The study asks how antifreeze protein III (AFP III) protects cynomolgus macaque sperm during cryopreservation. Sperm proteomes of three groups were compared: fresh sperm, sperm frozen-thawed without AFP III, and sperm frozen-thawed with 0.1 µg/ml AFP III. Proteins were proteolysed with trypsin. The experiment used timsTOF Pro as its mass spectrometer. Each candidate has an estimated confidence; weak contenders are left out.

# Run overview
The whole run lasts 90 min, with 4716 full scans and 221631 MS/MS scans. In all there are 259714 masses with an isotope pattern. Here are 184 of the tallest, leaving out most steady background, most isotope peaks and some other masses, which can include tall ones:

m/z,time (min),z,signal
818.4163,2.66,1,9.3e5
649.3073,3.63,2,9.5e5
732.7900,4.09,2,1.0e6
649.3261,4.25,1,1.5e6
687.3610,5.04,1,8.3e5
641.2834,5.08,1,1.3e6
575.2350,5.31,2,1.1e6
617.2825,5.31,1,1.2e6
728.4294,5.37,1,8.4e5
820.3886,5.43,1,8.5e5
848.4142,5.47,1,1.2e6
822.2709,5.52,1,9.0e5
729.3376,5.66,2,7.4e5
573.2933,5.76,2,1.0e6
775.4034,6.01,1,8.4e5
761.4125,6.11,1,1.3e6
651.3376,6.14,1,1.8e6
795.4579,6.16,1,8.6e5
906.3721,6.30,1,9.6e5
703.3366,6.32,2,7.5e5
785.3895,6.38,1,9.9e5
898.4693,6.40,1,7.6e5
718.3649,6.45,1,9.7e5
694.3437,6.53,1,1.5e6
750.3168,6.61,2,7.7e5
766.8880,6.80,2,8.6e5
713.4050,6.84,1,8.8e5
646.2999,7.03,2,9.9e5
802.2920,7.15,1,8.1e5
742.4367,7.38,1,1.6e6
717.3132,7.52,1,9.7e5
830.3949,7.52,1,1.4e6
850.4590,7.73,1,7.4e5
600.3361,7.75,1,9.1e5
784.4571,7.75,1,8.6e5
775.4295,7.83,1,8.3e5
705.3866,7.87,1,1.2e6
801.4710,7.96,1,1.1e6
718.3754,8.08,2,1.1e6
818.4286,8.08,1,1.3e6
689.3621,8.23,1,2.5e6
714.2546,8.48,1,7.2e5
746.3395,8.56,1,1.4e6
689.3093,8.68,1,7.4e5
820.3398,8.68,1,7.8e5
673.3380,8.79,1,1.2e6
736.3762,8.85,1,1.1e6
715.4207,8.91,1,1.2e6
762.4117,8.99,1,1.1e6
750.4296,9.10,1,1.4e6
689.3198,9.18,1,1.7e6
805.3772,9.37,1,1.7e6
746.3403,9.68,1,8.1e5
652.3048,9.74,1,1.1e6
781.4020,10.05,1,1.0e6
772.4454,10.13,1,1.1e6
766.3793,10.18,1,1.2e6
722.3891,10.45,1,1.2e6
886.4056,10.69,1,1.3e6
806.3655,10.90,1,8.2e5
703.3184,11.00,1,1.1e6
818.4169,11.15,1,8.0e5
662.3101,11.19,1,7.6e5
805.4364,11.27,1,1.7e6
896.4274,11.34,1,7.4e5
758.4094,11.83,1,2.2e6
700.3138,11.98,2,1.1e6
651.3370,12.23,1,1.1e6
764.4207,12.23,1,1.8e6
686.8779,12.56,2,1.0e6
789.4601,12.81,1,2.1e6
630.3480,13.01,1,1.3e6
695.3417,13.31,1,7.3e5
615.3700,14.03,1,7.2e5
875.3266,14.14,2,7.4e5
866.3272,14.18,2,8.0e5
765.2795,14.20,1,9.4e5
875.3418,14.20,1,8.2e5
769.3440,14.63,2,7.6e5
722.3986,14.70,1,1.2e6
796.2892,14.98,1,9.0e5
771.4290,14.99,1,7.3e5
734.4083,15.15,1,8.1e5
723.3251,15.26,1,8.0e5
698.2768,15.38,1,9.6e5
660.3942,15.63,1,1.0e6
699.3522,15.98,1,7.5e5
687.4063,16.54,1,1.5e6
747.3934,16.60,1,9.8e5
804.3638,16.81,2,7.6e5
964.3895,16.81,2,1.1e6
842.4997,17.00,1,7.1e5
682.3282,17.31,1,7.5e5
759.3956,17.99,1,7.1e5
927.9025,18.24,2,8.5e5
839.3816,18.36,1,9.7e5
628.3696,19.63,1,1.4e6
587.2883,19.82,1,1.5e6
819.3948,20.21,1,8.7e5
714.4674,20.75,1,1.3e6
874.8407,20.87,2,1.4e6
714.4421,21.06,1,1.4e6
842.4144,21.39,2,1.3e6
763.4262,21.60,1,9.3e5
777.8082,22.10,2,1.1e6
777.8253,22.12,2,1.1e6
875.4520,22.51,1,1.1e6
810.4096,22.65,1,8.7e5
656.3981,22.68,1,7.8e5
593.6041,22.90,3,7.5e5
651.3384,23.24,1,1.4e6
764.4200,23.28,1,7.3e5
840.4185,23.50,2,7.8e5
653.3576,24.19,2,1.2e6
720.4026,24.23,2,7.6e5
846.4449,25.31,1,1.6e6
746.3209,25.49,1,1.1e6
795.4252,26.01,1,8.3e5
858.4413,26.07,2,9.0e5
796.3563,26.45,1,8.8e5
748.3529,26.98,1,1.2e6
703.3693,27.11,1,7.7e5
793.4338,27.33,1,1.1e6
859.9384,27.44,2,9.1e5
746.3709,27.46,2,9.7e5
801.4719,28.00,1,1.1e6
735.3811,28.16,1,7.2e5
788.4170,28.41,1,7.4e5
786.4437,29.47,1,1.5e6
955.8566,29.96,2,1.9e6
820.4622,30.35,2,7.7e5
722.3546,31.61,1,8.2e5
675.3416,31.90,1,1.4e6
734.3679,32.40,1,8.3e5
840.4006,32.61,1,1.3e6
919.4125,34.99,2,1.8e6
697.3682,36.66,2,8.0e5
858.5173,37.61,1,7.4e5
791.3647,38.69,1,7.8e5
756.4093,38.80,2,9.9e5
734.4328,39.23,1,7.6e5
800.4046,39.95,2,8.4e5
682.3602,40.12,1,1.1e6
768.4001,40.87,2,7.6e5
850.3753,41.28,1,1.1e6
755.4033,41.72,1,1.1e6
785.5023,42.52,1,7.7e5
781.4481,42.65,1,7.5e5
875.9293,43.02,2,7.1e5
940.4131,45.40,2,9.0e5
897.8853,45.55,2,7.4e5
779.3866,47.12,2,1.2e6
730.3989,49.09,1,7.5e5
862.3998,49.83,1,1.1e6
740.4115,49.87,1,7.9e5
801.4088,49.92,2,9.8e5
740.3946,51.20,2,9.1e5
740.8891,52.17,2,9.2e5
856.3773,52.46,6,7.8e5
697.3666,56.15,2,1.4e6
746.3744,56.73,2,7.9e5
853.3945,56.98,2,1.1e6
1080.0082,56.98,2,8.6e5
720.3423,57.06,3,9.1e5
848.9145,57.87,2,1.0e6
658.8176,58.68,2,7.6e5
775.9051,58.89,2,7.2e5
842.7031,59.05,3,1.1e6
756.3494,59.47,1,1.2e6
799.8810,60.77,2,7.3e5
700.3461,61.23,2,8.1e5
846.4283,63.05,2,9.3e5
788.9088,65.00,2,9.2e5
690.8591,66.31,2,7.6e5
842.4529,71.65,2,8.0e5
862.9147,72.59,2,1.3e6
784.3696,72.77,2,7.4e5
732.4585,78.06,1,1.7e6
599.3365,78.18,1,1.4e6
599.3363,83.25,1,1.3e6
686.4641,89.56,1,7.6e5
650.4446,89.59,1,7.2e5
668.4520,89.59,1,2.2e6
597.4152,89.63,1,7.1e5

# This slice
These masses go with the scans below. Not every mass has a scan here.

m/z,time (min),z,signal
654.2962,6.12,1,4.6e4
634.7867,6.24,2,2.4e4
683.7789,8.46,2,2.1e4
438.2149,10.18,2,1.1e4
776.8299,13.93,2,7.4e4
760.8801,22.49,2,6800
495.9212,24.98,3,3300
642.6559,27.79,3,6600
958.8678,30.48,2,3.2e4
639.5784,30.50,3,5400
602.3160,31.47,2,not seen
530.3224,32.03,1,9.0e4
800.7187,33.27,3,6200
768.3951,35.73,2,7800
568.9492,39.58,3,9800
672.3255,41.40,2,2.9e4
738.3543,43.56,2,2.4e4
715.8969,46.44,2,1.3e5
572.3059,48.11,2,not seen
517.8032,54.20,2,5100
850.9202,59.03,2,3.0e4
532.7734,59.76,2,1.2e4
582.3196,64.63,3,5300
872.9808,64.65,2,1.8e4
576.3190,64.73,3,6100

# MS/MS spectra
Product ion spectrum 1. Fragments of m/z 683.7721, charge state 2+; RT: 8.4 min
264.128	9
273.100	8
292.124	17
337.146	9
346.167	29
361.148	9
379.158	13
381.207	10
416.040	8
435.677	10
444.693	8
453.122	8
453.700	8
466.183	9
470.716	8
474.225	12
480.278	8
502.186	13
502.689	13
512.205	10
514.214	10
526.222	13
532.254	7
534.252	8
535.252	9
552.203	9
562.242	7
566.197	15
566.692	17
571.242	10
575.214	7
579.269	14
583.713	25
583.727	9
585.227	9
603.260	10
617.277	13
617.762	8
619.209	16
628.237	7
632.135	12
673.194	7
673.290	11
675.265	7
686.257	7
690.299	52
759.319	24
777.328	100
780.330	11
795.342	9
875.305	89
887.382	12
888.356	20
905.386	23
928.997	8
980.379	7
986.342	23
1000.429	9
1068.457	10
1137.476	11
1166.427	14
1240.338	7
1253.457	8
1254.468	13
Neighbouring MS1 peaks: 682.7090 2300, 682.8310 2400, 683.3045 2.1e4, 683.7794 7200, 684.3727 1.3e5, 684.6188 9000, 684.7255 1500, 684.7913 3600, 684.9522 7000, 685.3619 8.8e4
Annotated peaks: y4 (534.252); y7 +SSS[+79.9663] (875.305); y8(2+) +Q (502.186); y9 +Y (1166.427); y9(2+) (583.713); y10 +S (1253.457); b5 (579.269); y5-98 (603.260); y6-98 (690.299); y7-98 (777.328); y8-98 (905.386); y8-17 (986.342); y9-98 (1068.457); b4-18 (474.225); b5-17 (562.242); precursor-17(2+) (675.265); internal-SYQ-18 (361.148); internal-SYQ (379.158); y8(2+) M+1 (502.689)
Peptide call: ISYQSSS[+79.9663]TEER, probability 85%; ISYQSS[+79.9663]STEER, probability 10%

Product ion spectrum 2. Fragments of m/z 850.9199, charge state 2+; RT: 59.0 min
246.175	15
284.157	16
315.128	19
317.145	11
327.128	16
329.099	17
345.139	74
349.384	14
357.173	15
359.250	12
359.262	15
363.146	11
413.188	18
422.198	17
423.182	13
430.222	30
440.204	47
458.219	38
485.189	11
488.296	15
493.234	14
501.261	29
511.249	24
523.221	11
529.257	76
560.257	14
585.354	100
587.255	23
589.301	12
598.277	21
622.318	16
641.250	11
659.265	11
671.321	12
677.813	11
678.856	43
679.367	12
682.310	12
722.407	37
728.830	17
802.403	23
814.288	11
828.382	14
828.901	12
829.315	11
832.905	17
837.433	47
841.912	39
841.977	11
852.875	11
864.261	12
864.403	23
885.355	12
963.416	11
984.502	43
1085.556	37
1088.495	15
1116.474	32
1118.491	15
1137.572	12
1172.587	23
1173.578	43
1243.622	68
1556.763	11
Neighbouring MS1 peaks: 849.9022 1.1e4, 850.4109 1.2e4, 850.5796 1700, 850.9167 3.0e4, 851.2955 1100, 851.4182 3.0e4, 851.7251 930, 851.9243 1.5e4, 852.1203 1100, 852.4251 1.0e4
Annotated peaks: y2 +VK (246.175); y3 +L (359.262); y4 +E (488.296); y5 +P (585.354); y6 +H (722.407); y7 +D (837.433); y8 +F (984.502); y9 +T (1085.556); y10 +S (1172.587); y11 +A (1243.622); y11(2+) (622.318); y12(2+) +I (678.856); b4 (345.139); b5 +I (458.219); b6 +A (529.257); b9 +STF (864.403); b11 +DH (1116.474); b4-18 (327.128); b5-18 (440.204); b6-18 (511.249); b7-18 (598.277); a4 (317.145); a6 (501.261); a11 (1088.495); precursor-18(2+) (841.912); internal-GGEI (357.173)
Peptide call: TGGEIASTFDHPELVK, probability 99%

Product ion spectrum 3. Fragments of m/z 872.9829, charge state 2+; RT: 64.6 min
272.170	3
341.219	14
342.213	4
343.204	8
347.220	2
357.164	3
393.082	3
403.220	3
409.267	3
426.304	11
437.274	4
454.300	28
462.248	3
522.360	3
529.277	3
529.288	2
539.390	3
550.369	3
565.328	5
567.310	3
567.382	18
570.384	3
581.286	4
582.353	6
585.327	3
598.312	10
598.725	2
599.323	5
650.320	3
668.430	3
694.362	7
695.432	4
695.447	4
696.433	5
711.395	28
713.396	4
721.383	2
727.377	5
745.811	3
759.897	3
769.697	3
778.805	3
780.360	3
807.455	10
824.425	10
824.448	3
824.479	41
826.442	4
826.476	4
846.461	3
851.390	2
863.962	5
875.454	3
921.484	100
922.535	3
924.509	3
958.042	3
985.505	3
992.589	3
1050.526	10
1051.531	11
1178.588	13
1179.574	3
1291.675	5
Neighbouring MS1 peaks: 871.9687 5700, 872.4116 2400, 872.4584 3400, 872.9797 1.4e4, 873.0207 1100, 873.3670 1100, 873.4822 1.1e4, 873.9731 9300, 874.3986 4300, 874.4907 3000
Annotated peaks: y2 +PR (272.170); y3 +A (343.204); y4 +W (529.288); y6 +PT (727.377); y7 +P (824.448); y8 +P (921.484); y9 +E (1050.526); y10 +Q (1178.588); y11 +L (1291.675); y13(2+) +NL (759.897); b3 +LIN (341.219); b4 +L (454.300); b5 +L (567.382); b6 +Q (695.447); b7 +E (824.479); y10-17(2+) (581.286); y12-17(2+) (694.362); b4-17 (437.274); b5-17 (550.369); b7-17 (807.455); a4 (426.304); a5 (539.390); y9 M+1 (1051.531)
Peptide call: LINLLQEPPPTWAPR, probability 99%

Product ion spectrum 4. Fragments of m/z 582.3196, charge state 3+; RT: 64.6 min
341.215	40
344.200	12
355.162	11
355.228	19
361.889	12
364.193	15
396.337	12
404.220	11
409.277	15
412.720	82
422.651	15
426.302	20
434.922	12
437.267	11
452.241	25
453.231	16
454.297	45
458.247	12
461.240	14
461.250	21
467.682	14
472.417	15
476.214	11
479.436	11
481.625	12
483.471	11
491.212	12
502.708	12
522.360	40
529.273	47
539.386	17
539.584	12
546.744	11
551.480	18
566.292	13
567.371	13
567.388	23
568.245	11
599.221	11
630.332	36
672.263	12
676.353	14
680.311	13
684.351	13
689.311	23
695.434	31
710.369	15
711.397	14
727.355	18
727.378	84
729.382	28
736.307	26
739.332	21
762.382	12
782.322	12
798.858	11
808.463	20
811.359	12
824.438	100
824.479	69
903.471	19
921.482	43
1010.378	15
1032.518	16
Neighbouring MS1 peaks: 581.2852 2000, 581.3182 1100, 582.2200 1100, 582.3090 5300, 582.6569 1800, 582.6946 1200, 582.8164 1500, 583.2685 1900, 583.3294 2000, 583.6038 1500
The same neutral mass as scan 3, in a different charge state and at about the same time. Shared peaks include that scan's b3, b4, b5, b6, b7, y6, y7 and y8.
Annotated peaks: y4 (529.273); y5 +T (630.332); y6 +P (727.378); y6(2+) (364.193); y7 +P (824.438); y7(2+) (412.720); y8 +P (921.482); y8(2+) (461.250); b3 +LIN (341.215); b4 +L (454.297); b5 +L (567.388); b6 +Q (695.434); b7 +E (824.479); y6-17 (710.369); y8-18 (903.471); y8-18(2+) (452.241); y9-18 (1032.518); b4-17 (437.267); a4 (426.302); a5 (539.386); internal-LLQ (355.228)
Peptide call: LINLLQEPPPTWAPR, probability 99%

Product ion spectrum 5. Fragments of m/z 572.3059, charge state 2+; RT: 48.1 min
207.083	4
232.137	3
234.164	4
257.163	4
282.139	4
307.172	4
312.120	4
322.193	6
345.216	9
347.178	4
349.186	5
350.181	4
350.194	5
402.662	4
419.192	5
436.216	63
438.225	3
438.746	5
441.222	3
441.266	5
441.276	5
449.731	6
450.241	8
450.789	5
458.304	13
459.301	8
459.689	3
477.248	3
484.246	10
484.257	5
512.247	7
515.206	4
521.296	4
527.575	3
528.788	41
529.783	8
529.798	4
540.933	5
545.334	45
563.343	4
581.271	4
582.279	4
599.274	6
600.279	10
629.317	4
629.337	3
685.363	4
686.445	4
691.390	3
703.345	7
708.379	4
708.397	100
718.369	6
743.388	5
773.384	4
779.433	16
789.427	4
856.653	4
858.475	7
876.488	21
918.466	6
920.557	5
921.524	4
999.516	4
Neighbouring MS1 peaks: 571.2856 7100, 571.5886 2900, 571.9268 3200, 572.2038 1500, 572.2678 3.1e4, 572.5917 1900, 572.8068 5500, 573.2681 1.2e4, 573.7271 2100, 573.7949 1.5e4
Annotated peaks: y2 +GR (232.137); y3 +L (345.216); y4 +I (458.304); y5 +S (545.334); y6 +Y (708.397); y7 +A (779.433); y8 +P (876.488); y8(2+) (438.746); b5 (436.216); b6 +Y (599.274); y4-17 (441.276); y8-18 (858.475); b6-18 (581.271); internal-PAYS (419.192)
Peptide call: D[-18.0106]LGPAYSILGR, probability 85%

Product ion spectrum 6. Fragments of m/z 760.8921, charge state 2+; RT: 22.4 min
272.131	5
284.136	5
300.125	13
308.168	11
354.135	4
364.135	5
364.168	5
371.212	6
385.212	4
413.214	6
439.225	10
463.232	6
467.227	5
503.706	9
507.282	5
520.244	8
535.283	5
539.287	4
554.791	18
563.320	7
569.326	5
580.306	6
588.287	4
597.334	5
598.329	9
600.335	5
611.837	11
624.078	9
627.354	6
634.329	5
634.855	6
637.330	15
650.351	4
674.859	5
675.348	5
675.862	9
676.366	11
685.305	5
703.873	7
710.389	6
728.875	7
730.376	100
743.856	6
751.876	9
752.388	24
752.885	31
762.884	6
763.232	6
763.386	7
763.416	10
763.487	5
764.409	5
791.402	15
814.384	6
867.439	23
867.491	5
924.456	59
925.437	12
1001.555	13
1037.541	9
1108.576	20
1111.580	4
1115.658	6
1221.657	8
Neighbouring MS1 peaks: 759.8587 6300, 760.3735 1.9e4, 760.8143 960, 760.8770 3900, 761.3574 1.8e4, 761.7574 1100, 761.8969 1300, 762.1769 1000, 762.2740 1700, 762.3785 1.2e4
Annotated peaks: y5 (463.232); y6 +G (520.244); y8 +PL (730.376); y9 +H (867.439); y10 +G (924.456); y11 +L (1037.541); y12 +A (1108.576); y12(2+) (554.791); y13 +I (1221.657); y16(2+) +GGA (703.873); b4 (300.125); b5 +I (413.214); b7 +AL (597.334); b9 +GH (791.402); b11 +PL (1001.555); b6-17 (467.227); b7-17 (580.306); b8-17 (637.330); a4 (272.131); a9 (763.416); precursor-18(2+) (751.876); precursor-17(2+) (752.388); internal-LGH (308.168); precursor-17(2+) M+1 (752.885)
Peptide call: NGGAIALGHPLGGSGSR, probability 99%

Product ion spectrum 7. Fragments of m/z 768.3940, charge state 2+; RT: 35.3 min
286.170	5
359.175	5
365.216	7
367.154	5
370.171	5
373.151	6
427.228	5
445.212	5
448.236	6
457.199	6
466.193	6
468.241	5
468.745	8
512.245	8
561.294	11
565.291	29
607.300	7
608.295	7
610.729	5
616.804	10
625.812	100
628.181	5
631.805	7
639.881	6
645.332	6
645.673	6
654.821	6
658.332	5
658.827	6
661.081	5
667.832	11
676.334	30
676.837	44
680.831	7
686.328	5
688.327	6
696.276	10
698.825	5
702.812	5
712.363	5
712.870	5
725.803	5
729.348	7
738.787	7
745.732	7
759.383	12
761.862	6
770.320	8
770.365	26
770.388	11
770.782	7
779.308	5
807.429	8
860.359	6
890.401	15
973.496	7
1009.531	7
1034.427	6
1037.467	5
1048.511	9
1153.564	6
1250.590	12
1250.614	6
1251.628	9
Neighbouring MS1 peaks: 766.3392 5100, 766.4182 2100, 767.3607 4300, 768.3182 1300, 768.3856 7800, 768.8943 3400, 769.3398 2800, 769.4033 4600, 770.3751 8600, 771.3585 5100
Annotated peaks: y4 (468.241); y5 +P (565.291); y11 (1153.564); y12 +P (1250.614); y12(2+) (625.812); y13(2+) +T (676.334); b3 +IAT (286.170); y12-18(2+) (616.804); b4-18 (365.216); precursor-18(2+) (759.383); y13(2+) M+1 (676.837); y12 M+1 (1251.628)
Peptide call: IATPGSTTEIPFSSK, probability 99%

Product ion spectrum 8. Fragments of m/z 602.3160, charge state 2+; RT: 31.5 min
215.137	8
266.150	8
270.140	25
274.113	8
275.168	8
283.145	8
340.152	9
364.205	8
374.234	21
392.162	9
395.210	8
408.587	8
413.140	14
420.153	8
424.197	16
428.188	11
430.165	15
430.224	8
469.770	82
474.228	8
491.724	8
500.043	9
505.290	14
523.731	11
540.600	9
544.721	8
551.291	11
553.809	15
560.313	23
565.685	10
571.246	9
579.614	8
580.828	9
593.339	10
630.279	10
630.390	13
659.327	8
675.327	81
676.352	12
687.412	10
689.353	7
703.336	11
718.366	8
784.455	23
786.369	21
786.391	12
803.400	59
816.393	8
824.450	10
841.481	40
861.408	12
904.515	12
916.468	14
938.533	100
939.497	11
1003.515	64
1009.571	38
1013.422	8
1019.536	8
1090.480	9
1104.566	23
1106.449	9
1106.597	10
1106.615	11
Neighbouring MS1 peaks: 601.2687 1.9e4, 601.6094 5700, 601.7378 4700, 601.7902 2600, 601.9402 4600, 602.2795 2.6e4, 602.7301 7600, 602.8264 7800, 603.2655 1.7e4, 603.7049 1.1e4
Annotated peaks: y2 +QK (275.168); y3 +V (374.234); y4 +W (560.313); y5 +D (675.327); y6 +Q (803.400); y7 +I (916.468); y8 +S (1003.515); y9 +T (1104.566); y6-17 (786.369); b3-18 (270.140); internal-QDW (430.165); internal-TSIQ (430.224)
Peptide call: VTSIQDWVQK, probability 95%

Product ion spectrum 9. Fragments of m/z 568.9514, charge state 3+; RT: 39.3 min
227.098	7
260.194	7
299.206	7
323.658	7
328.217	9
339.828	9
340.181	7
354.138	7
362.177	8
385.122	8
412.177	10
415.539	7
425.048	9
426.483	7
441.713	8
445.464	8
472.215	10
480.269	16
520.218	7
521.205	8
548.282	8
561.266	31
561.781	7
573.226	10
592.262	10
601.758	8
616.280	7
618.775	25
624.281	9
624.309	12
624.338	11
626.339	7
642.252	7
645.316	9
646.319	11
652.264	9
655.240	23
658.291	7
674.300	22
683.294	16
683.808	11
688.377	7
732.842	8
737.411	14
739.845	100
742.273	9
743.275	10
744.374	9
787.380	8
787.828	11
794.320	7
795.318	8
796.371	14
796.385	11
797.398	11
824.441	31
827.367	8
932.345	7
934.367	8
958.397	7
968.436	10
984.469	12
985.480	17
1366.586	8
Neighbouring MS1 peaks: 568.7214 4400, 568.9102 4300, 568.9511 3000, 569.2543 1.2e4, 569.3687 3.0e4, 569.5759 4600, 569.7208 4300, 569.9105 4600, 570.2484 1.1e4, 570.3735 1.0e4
Annotated peaks: y2 +LK (260.194); y4 +YG (480.269); y6 +GS (624.338); y7 +L (737.411); y8 +S (824.441); y9 +C[+57.0215] (984.469); y10(2+) +H (561.266); y11(2+) +D (618.775); y12(2+) +E (683.294); y13(2+) +I (739.845); y14(2+) +L (796.385); b8 (968.436); y3-18 (299.206); y12-18(2+) (674.300); y14-18(2+) (787.380); internal-HC[+57.0215]S (385.122)
Peptide call: LLIEDHC[+57.0215]SLGSYGLK, probability 99%

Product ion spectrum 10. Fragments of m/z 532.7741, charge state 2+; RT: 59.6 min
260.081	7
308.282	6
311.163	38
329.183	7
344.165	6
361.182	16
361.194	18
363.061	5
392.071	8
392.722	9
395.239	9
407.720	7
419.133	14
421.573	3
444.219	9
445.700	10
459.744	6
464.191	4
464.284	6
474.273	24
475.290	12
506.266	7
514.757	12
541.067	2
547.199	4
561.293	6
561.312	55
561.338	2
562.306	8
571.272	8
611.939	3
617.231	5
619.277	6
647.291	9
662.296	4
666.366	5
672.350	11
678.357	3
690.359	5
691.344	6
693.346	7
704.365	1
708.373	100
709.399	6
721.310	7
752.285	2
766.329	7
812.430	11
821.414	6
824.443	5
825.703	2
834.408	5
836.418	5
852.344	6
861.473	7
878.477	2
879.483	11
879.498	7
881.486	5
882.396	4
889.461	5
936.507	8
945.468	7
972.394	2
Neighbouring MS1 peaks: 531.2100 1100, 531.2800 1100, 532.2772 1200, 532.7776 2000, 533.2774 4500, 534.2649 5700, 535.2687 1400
Annotated peaks: y2 +WR (361.194); y3 +L (474.273); y4 +S (561.312); y5 +F (708.373); y7 +GI (878.477); b7 (704.365); y2-17 (344.165); y5-18 (690.359); y5-17 (691.344); y7-17 (861.473); y8-17(2+) (459.744)
Peptide call: EGGIFSLWR, probability 99%

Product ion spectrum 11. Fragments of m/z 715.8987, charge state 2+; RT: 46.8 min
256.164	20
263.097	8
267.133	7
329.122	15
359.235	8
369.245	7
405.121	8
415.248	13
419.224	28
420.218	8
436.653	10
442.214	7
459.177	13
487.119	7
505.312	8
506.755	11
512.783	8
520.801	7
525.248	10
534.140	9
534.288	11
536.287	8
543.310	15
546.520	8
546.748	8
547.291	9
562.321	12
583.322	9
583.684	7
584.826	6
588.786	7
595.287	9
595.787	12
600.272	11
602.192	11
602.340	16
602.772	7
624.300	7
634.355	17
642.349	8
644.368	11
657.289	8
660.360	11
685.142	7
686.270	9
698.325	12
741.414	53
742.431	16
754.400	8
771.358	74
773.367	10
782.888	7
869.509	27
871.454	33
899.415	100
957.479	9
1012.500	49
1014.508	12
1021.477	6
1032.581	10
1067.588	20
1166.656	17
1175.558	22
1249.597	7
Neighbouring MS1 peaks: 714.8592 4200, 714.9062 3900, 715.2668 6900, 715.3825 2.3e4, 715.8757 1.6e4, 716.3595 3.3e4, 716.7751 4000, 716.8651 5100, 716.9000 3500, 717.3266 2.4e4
Annotated peaks: y3 +AIR (359.235); y6 +GVE (644.368); y7 +P (741.414); y8 +K (869.509); y9 +Y (1032.581); y10-18(2+) (536.287)
Peptide call: LDLGYKPGVEAIR, probability 85%

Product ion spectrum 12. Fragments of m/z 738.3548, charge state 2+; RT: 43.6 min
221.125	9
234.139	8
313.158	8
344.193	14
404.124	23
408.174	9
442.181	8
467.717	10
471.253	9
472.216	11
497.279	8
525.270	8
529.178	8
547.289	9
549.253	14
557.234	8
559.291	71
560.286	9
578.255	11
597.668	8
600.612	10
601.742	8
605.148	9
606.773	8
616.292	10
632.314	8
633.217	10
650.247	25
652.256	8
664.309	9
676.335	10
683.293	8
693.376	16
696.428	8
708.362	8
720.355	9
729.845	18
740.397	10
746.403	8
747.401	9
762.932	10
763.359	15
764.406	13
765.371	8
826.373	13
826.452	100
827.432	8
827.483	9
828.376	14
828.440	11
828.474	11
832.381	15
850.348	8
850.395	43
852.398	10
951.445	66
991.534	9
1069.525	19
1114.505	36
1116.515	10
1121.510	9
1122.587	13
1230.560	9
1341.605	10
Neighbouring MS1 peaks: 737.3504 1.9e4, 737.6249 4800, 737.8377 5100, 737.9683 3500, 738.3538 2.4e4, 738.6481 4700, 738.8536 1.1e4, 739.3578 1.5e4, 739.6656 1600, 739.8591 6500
Annotated peaks: y4 (547.289); y5 +E (676.335); y6 +S (763.359); y7 +S (850.395); y8 +T (951.445); y9 +Y (1114.505); b4 (525.270); y7-18 (832.381); y8-17(2+) (467.717); b3-18 (344.193); a2 (221.125); precursor-17(2+) (729.845)
Peptide call: FTIYTSSELQMR, probability 90%

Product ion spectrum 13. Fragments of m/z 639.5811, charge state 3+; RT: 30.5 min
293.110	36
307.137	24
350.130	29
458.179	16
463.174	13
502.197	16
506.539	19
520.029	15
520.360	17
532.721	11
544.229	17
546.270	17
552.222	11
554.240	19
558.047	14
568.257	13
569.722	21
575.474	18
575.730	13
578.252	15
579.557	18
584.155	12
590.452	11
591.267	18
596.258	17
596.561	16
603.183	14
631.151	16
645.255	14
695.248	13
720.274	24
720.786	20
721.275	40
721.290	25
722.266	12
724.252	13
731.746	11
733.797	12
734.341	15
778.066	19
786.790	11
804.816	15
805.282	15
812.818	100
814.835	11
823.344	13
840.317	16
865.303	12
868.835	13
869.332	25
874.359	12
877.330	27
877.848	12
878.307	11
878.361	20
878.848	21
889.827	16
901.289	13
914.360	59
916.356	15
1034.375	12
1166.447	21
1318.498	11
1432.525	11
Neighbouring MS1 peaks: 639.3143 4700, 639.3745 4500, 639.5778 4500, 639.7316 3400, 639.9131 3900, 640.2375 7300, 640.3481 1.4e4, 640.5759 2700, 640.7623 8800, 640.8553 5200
Annotated peaks: y2 +C[+57.0215]K (307.137); y4 +FH (591.267); y6 +YC[+57.0215] (914.360); y10(2+) (720.274); y12(2+) +GQ (812.818); y13(2+) +E (877.330); b2 +YE (293.110); b3 +G (350.130); b8(2+) (502.197); b9 +Y (1166.447); y13-17(2+) (868.835); y13-17(2+) M+1 (869.332)
Peptide call: YEGQSWHDYC[+57.0215]FHC[+57.0215]K, probability 99%

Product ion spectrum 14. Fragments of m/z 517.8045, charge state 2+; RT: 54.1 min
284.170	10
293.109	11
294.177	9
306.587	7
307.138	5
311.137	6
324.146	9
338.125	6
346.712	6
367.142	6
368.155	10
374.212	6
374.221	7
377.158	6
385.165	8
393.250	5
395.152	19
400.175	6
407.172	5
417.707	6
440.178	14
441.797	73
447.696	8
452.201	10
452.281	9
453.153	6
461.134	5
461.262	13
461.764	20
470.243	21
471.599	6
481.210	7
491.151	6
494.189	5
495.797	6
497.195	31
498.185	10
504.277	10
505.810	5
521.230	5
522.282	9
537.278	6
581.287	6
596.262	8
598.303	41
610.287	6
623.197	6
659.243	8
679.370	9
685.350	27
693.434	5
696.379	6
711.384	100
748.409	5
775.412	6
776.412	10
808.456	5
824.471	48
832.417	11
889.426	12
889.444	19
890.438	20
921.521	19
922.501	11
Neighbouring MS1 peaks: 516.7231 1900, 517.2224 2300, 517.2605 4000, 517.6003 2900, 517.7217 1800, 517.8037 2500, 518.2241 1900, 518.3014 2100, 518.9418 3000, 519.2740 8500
Annotated peaks: y2 +HK (284.170); y3 +W (470.243); y4 +Q (598.303); y5 +L (711.384); y6 +I (824.471); y7 +P (921.521); y7(2+) (461.262); y4-17 (581.287); internal-QWH (452.201); internal-PILQ (452.281); internal-PILQWH (775.412)
Peptide call: LPILQWHK, probability 99%

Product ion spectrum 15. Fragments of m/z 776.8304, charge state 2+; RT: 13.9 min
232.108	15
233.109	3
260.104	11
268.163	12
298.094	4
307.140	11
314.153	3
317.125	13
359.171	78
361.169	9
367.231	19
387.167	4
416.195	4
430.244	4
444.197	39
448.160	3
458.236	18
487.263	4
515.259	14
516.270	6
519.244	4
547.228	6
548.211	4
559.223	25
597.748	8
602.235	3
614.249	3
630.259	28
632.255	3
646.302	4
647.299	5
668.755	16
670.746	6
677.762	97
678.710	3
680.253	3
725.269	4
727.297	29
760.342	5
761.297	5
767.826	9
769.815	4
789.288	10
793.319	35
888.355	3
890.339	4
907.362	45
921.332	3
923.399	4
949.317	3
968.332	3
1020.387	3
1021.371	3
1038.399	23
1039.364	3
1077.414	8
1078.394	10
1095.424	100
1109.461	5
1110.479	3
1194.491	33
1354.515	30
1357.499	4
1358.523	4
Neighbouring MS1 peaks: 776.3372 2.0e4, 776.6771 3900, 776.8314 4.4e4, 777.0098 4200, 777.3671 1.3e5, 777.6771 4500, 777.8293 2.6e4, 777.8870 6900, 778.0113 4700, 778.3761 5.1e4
Annotated peaks: y2 +C[+57.0215]K (307.140); y3 +H (444.197); y4 +D (559.223); y5 +A (630.259); y6 +Y (793.319); y7 +N (907.362); y8 +M (1038.399); y9 +G (1095.424); y9(2+) (548.211); y10 +V (1194.491); y10(2+) (597.748); y11 +C[+57.0215] (1354.515); y11(2+) (677.762); y12(2+) +V (727.297); b3 +VVC[+57.0215] (359.171); b4 +V (458.236); b5 +G (515.259); b6 +M (646.302); b7 +N (760.342); b8 +Y (923.399); b10 +AD (1109.461); y7-17 (890.339); y8-18 (1020.387); y8-17 (1021.371); y9-18 (1077.414); y9-17 (1078.394); y11-18(2+) (668.755); a4 (430.244); a5 (487.263); precursor-18(2+) (767.826); internal-VC[+57.0215]-28 (232.108); internal-VC[+57.0215] (260.104); internal-HC[+57.0215] (298.094); internal-C[+57.0215]VG (317.125); internal-C[+57.0215]VGM (448.160); internal-VC[+57.0215]-28 M+1 (233.109)
Peptide call: VVC[+57.0215]VGMNYADHC[+57.0215]K, probability 99%

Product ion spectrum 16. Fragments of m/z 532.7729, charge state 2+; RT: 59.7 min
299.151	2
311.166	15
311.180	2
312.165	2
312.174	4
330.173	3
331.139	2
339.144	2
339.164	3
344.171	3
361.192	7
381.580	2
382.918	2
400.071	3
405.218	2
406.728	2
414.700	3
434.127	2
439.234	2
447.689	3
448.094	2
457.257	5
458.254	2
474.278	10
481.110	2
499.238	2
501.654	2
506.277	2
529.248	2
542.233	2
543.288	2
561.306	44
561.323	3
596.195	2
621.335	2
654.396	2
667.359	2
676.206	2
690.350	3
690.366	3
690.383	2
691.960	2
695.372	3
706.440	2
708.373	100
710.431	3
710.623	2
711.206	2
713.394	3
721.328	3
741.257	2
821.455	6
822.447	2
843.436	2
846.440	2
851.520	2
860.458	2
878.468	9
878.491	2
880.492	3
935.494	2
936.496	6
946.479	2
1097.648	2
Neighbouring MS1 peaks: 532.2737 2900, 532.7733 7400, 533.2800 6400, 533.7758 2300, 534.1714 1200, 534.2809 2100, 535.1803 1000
Same precursor as scan 10 and at about the same time. Recurring here: scan 10's y2, y3, y4, y5 and y7.
Annotated peaks: y2 +WR (361.192); y3 +L (474.278); y4 +S (561.306); y5 +F (708.373); y6 +I (821.455); y7 +G (878.468); y8 +G (935.494); y2-17 (344.171); y4-18 (543.288); y5-18 (690.366); y7-18 (860.458); b4-18 (339.164)
Peptide call: EGGIFSLWR, probability 99%

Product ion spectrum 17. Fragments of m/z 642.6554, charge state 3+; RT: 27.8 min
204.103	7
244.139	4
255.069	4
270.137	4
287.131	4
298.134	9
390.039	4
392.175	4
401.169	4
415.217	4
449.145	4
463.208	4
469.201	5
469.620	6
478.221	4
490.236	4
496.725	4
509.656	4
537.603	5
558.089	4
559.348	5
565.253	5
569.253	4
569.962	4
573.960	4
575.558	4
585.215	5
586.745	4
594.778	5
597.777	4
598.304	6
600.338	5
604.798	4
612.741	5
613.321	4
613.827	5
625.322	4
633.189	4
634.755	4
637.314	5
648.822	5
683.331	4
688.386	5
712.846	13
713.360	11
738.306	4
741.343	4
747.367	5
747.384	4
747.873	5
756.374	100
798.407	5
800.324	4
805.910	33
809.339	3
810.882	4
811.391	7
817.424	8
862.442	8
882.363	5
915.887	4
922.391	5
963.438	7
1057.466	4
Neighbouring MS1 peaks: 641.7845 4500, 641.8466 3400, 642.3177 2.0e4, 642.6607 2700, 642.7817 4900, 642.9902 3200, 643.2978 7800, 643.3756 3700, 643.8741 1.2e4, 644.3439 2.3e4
Annotated peaks: y5 (559.348); y6 +E (688.386); y7 +E (817.424); y10(2+) +HRD (613.321); y11(2+) +A (648.822); y13(2+) +GA (712.846); y14(2+) +S (756.374); y15(2+) +V (805.910); y16(2+) +L (862.442); b4 (415.217); y10-17(2+) (604.798); y14-18(2+) (747.384); y14-17(2+) (747.873); b3-18 (298.134); b8-18 (683.331); b16-18(2+) (810.882); b16-17(2+) (811.391); internal-SGAA (287.131); y10(2+) M+1 (613.827)
Peptide call: DSLVSGAAHRDEELSALR, probability 90%

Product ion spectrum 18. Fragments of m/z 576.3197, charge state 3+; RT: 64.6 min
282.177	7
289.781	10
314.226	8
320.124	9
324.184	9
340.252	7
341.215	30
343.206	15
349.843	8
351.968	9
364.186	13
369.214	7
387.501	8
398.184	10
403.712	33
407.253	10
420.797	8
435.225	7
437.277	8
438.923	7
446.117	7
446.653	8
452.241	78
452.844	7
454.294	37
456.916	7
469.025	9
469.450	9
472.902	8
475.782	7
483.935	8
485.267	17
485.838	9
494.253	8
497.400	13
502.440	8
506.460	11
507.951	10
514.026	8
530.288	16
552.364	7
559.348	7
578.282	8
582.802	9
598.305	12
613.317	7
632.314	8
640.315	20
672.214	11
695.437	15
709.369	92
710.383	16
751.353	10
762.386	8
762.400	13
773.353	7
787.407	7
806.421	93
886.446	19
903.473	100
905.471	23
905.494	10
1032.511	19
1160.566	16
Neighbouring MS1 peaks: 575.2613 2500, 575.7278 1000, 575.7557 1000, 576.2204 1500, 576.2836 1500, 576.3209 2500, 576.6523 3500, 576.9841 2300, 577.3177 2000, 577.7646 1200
Against scan 4, this peptide measures about 18.00 Da lighter. Shared peaks include that scan's b3, b4 and b6. Moved by the same mass, divided by the ion's charge: that scan's y6 to 709.369, y7 to 806.421, y7(2+) to 403.712, y8 to 903.473, y8(2+) to 452.241.
Annotated peaks: y3 +APR (343.206); y6 +PT[-18.0106]W (709.369); y7 +P (806.421); y7(2+) (403.712); y8 +P (903.473); y8(2+) (452.241); y9 +E (1032.511); y10 +Q (1160.566); b3 +LIN (341.215); b4 +L (454.294); b6 +LQ (695.437); y8-17 (886.446); b3-17 (324.184); b4-17 (437.277); internal-PPPT[-18.0106]WA (632.314)
Peptide call: LINLLQEPPPT[-18.0106]WAPR, probability 85%

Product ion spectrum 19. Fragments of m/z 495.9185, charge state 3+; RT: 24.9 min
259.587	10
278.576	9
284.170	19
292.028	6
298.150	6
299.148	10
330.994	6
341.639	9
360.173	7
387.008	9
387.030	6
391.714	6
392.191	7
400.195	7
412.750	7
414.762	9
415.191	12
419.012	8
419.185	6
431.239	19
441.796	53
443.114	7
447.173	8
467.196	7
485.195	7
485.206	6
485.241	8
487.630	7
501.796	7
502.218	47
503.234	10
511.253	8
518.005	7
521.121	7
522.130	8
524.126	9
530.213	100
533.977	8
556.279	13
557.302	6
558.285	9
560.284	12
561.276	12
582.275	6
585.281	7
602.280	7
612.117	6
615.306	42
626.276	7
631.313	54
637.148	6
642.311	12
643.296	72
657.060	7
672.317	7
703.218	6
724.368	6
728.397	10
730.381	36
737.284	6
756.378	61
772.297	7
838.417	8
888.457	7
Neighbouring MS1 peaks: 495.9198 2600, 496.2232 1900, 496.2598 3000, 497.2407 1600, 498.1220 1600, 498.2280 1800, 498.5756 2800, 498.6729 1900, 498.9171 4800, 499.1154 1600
Annotated peaks: y2 +HK (284.170); y3 +F (431.239); y4 +E (560.284); y5 +A (631.313); y6 +V (730.381); b4 (530.213); b5 +I (643.296); b6 +I (756.378); b5-17 (626.276); b7-17 (838.417); a4 (502.218); a5 (615.306); internal-REE (415.191); internal-AEFH (485.206)
Peptide call: DREEIIVAEFHK, probability 90%

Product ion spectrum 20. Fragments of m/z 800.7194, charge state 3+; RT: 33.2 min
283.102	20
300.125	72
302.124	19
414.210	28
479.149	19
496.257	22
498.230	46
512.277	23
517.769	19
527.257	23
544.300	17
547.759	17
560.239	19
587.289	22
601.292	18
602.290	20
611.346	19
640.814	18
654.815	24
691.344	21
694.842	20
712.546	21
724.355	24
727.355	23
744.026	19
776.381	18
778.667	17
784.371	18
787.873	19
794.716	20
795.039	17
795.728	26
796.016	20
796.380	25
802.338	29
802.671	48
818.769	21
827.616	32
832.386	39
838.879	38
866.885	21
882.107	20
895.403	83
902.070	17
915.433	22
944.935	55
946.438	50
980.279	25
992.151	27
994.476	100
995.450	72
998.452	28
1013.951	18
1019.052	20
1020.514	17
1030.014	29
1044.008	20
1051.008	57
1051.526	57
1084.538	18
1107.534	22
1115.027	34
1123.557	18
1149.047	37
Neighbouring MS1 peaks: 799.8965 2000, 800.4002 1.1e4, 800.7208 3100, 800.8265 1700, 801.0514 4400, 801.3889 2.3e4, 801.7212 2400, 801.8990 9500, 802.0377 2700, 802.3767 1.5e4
Annotated peaks: y4 (544.300); y6 +QC[+57.0215] (832.386); y7 +Y (995.450); y7(2+) (498.230); y8(2+) +V (547.759); y14(2+) (895.403); y15(2+) +V (944.935); y16(2+) +V (994.476); y17(2+) +L (1051.008); y18(2+) +Q (1115.027); b3 +NGQ (300.125); b5 +LV (512.277); b6 +V (611.346); b3-17 (283.102); b11-18(2+) (601.292); b13-17(2+) (694.842); precursor-18(3+) (794.716); precursor-17(3+) (795.039)
Peptide call: NGQLVVDNHEISVYQC[+57.0215]KEPK[+43.0058], probability 35%

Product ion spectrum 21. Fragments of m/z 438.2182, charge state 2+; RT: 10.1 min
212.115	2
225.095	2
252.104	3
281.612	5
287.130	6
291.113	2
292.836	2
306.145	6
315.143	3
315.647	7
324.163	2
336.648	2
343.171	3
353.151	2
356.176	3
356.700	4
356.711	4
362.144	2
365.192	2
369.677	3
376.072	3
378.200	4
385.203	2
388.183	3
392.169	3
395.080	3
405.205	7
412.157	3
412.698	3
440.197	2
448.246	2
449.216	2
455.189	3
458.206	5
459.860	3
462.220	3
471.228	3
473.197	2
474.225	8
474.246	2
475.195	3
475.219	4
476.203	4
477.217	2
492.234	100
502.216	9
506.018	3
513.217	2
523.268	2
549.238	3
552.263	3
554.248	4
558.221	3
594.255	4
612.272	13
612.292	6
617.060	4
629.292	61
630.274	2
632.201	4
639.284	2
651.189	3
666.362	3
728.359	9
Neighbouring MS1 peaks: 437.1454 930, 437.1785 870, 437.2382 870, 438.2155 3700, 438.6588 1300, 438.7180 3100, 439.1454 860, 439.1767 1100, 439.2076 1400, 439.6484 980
Annotated peaks: y3 +TER (405.205); y4 +S (492.234); y5 +H (629.292); y6 +V (728.359); b4 (471.228); y2-17 (287.130); y4-18 (474.225); y5-17 (612.272); y5-18(2+) (306.145); internal-HS (225.095); internal-VHS (324.163)
Peptide call: FVHSTER, probability 95%

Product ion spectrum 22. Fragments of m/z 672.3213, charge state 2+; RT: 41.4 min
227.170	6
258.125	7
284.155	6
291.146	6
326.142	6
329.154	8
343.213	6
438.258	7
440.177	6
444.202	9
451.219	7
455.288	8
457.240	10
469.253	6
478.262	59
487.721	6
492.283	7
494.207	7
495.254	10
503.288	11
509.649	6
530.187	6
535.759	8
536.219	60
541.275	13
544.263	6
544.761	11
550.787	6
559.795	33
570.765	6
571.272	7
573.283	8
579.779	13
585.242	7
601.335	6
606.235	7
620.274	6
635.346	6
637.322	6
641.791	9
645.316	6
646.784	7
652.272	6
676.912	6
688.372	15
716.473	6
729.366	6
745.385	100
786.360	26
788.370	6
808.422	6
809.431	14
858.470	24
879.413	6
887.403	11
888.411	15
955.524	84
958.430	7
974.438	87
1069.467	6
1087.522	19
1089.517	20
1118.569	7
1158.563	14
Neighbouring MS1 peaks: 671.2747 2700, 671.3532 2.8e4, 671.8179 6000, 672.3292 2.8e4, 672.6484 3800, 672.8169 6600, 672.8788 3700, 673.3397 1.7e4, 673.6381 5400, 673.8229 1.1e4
Annotated peaks: y4 (536.219); y6 +LH (786.360); y7 +T (887.403); y7(2+) (444.202); y8 +S (974.438); y8(2+) (487.721); y9 +L (1087.522); y9(2+) (544.263); y10 +A (1158.563); y10(2+) (579.779); b5 (457.240); b8 +TLH (808.422); y10-17(2+) (571.272)
Peptide call: GQALSTLHSC[+57.0215]NR, probability 99%

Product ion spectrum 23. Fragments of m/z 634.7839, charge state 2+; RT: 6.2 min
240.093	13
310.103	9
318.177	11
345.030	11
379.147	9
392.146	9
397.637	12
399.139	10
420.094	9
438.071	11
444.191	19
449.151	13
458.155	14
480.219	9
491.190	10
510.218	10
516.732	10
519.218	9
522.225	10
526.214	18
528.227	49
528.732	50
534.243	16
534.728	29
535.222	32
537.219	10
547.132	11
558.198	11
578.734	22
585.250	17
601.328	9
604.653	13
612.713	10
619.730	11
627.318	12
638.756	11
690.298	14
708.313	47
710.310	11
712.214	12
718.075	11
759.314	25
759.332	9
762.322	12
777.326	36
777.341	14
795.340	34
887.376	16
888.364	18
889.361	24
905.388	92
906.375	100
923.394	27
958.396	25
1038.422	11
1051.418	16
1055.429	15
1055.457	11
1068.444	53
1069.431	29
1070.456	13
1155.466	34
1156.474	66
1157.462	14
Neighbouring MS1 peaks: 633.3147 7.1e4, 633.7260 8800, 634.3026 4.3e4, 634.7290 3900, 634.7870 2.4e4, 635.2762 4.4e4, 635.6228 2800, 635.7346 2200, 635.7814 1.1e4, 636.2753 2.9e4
Annotated peaks: nothing assigned
Peptide call: unassigned

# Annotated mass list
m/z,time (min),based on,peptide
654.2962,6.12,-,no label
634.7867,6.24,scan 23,no label
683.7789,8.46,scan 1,ISYQSSS[+79.9663]TEER (site uncertain)
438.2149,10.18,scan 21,FVHSTER
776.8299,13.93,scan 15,VVC[+57.0215]VGMNYADHC[+57.0215]K
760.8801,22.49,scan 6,NGGAIALGHPLGGSGSR
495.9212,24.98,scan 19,DREEIIVAEFHK
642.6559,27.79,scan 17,DSLVSGAAHRDEELSALR
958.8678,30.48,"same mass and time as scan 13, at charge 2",YEGQSWHDYC[+57.0215]FHC[+57.0215]K
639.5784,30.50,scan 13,YEGQSWHDYC[+57.0215]FHC[+57.0215]K
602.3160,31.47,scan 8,VTSIQDWVQK
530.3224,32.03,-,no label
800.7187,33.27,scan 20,NGQLVVDNHEISVYQC[+57.0215]KEPK[+43.0058] (only a guess)
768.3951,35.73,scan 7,IATPGSTTEIPFSSK
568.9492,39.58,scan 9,LLIEDHC[+57.0215]SLGSYGLK
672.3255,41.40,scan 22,GQALSTLHSC[+57.0215]NR
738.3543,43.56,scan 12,FTIYTSSELQMR
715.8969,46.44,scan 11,LDLGYKPGVEAIR
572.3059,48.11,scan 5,D[-18.0106]LGPAYSILGR
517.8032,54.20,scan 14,LPILQWHK
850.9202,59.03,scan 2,TGGEIASTFDHPELVK
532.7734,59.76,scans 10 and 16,EGGIFSLWR
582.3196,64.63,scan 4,LINLLQEPPPTWAPR
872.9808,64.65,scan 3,LINLLQEPPPTWAPR
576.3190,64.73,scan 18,LINLLQEPPPT[-18.0106]WAPR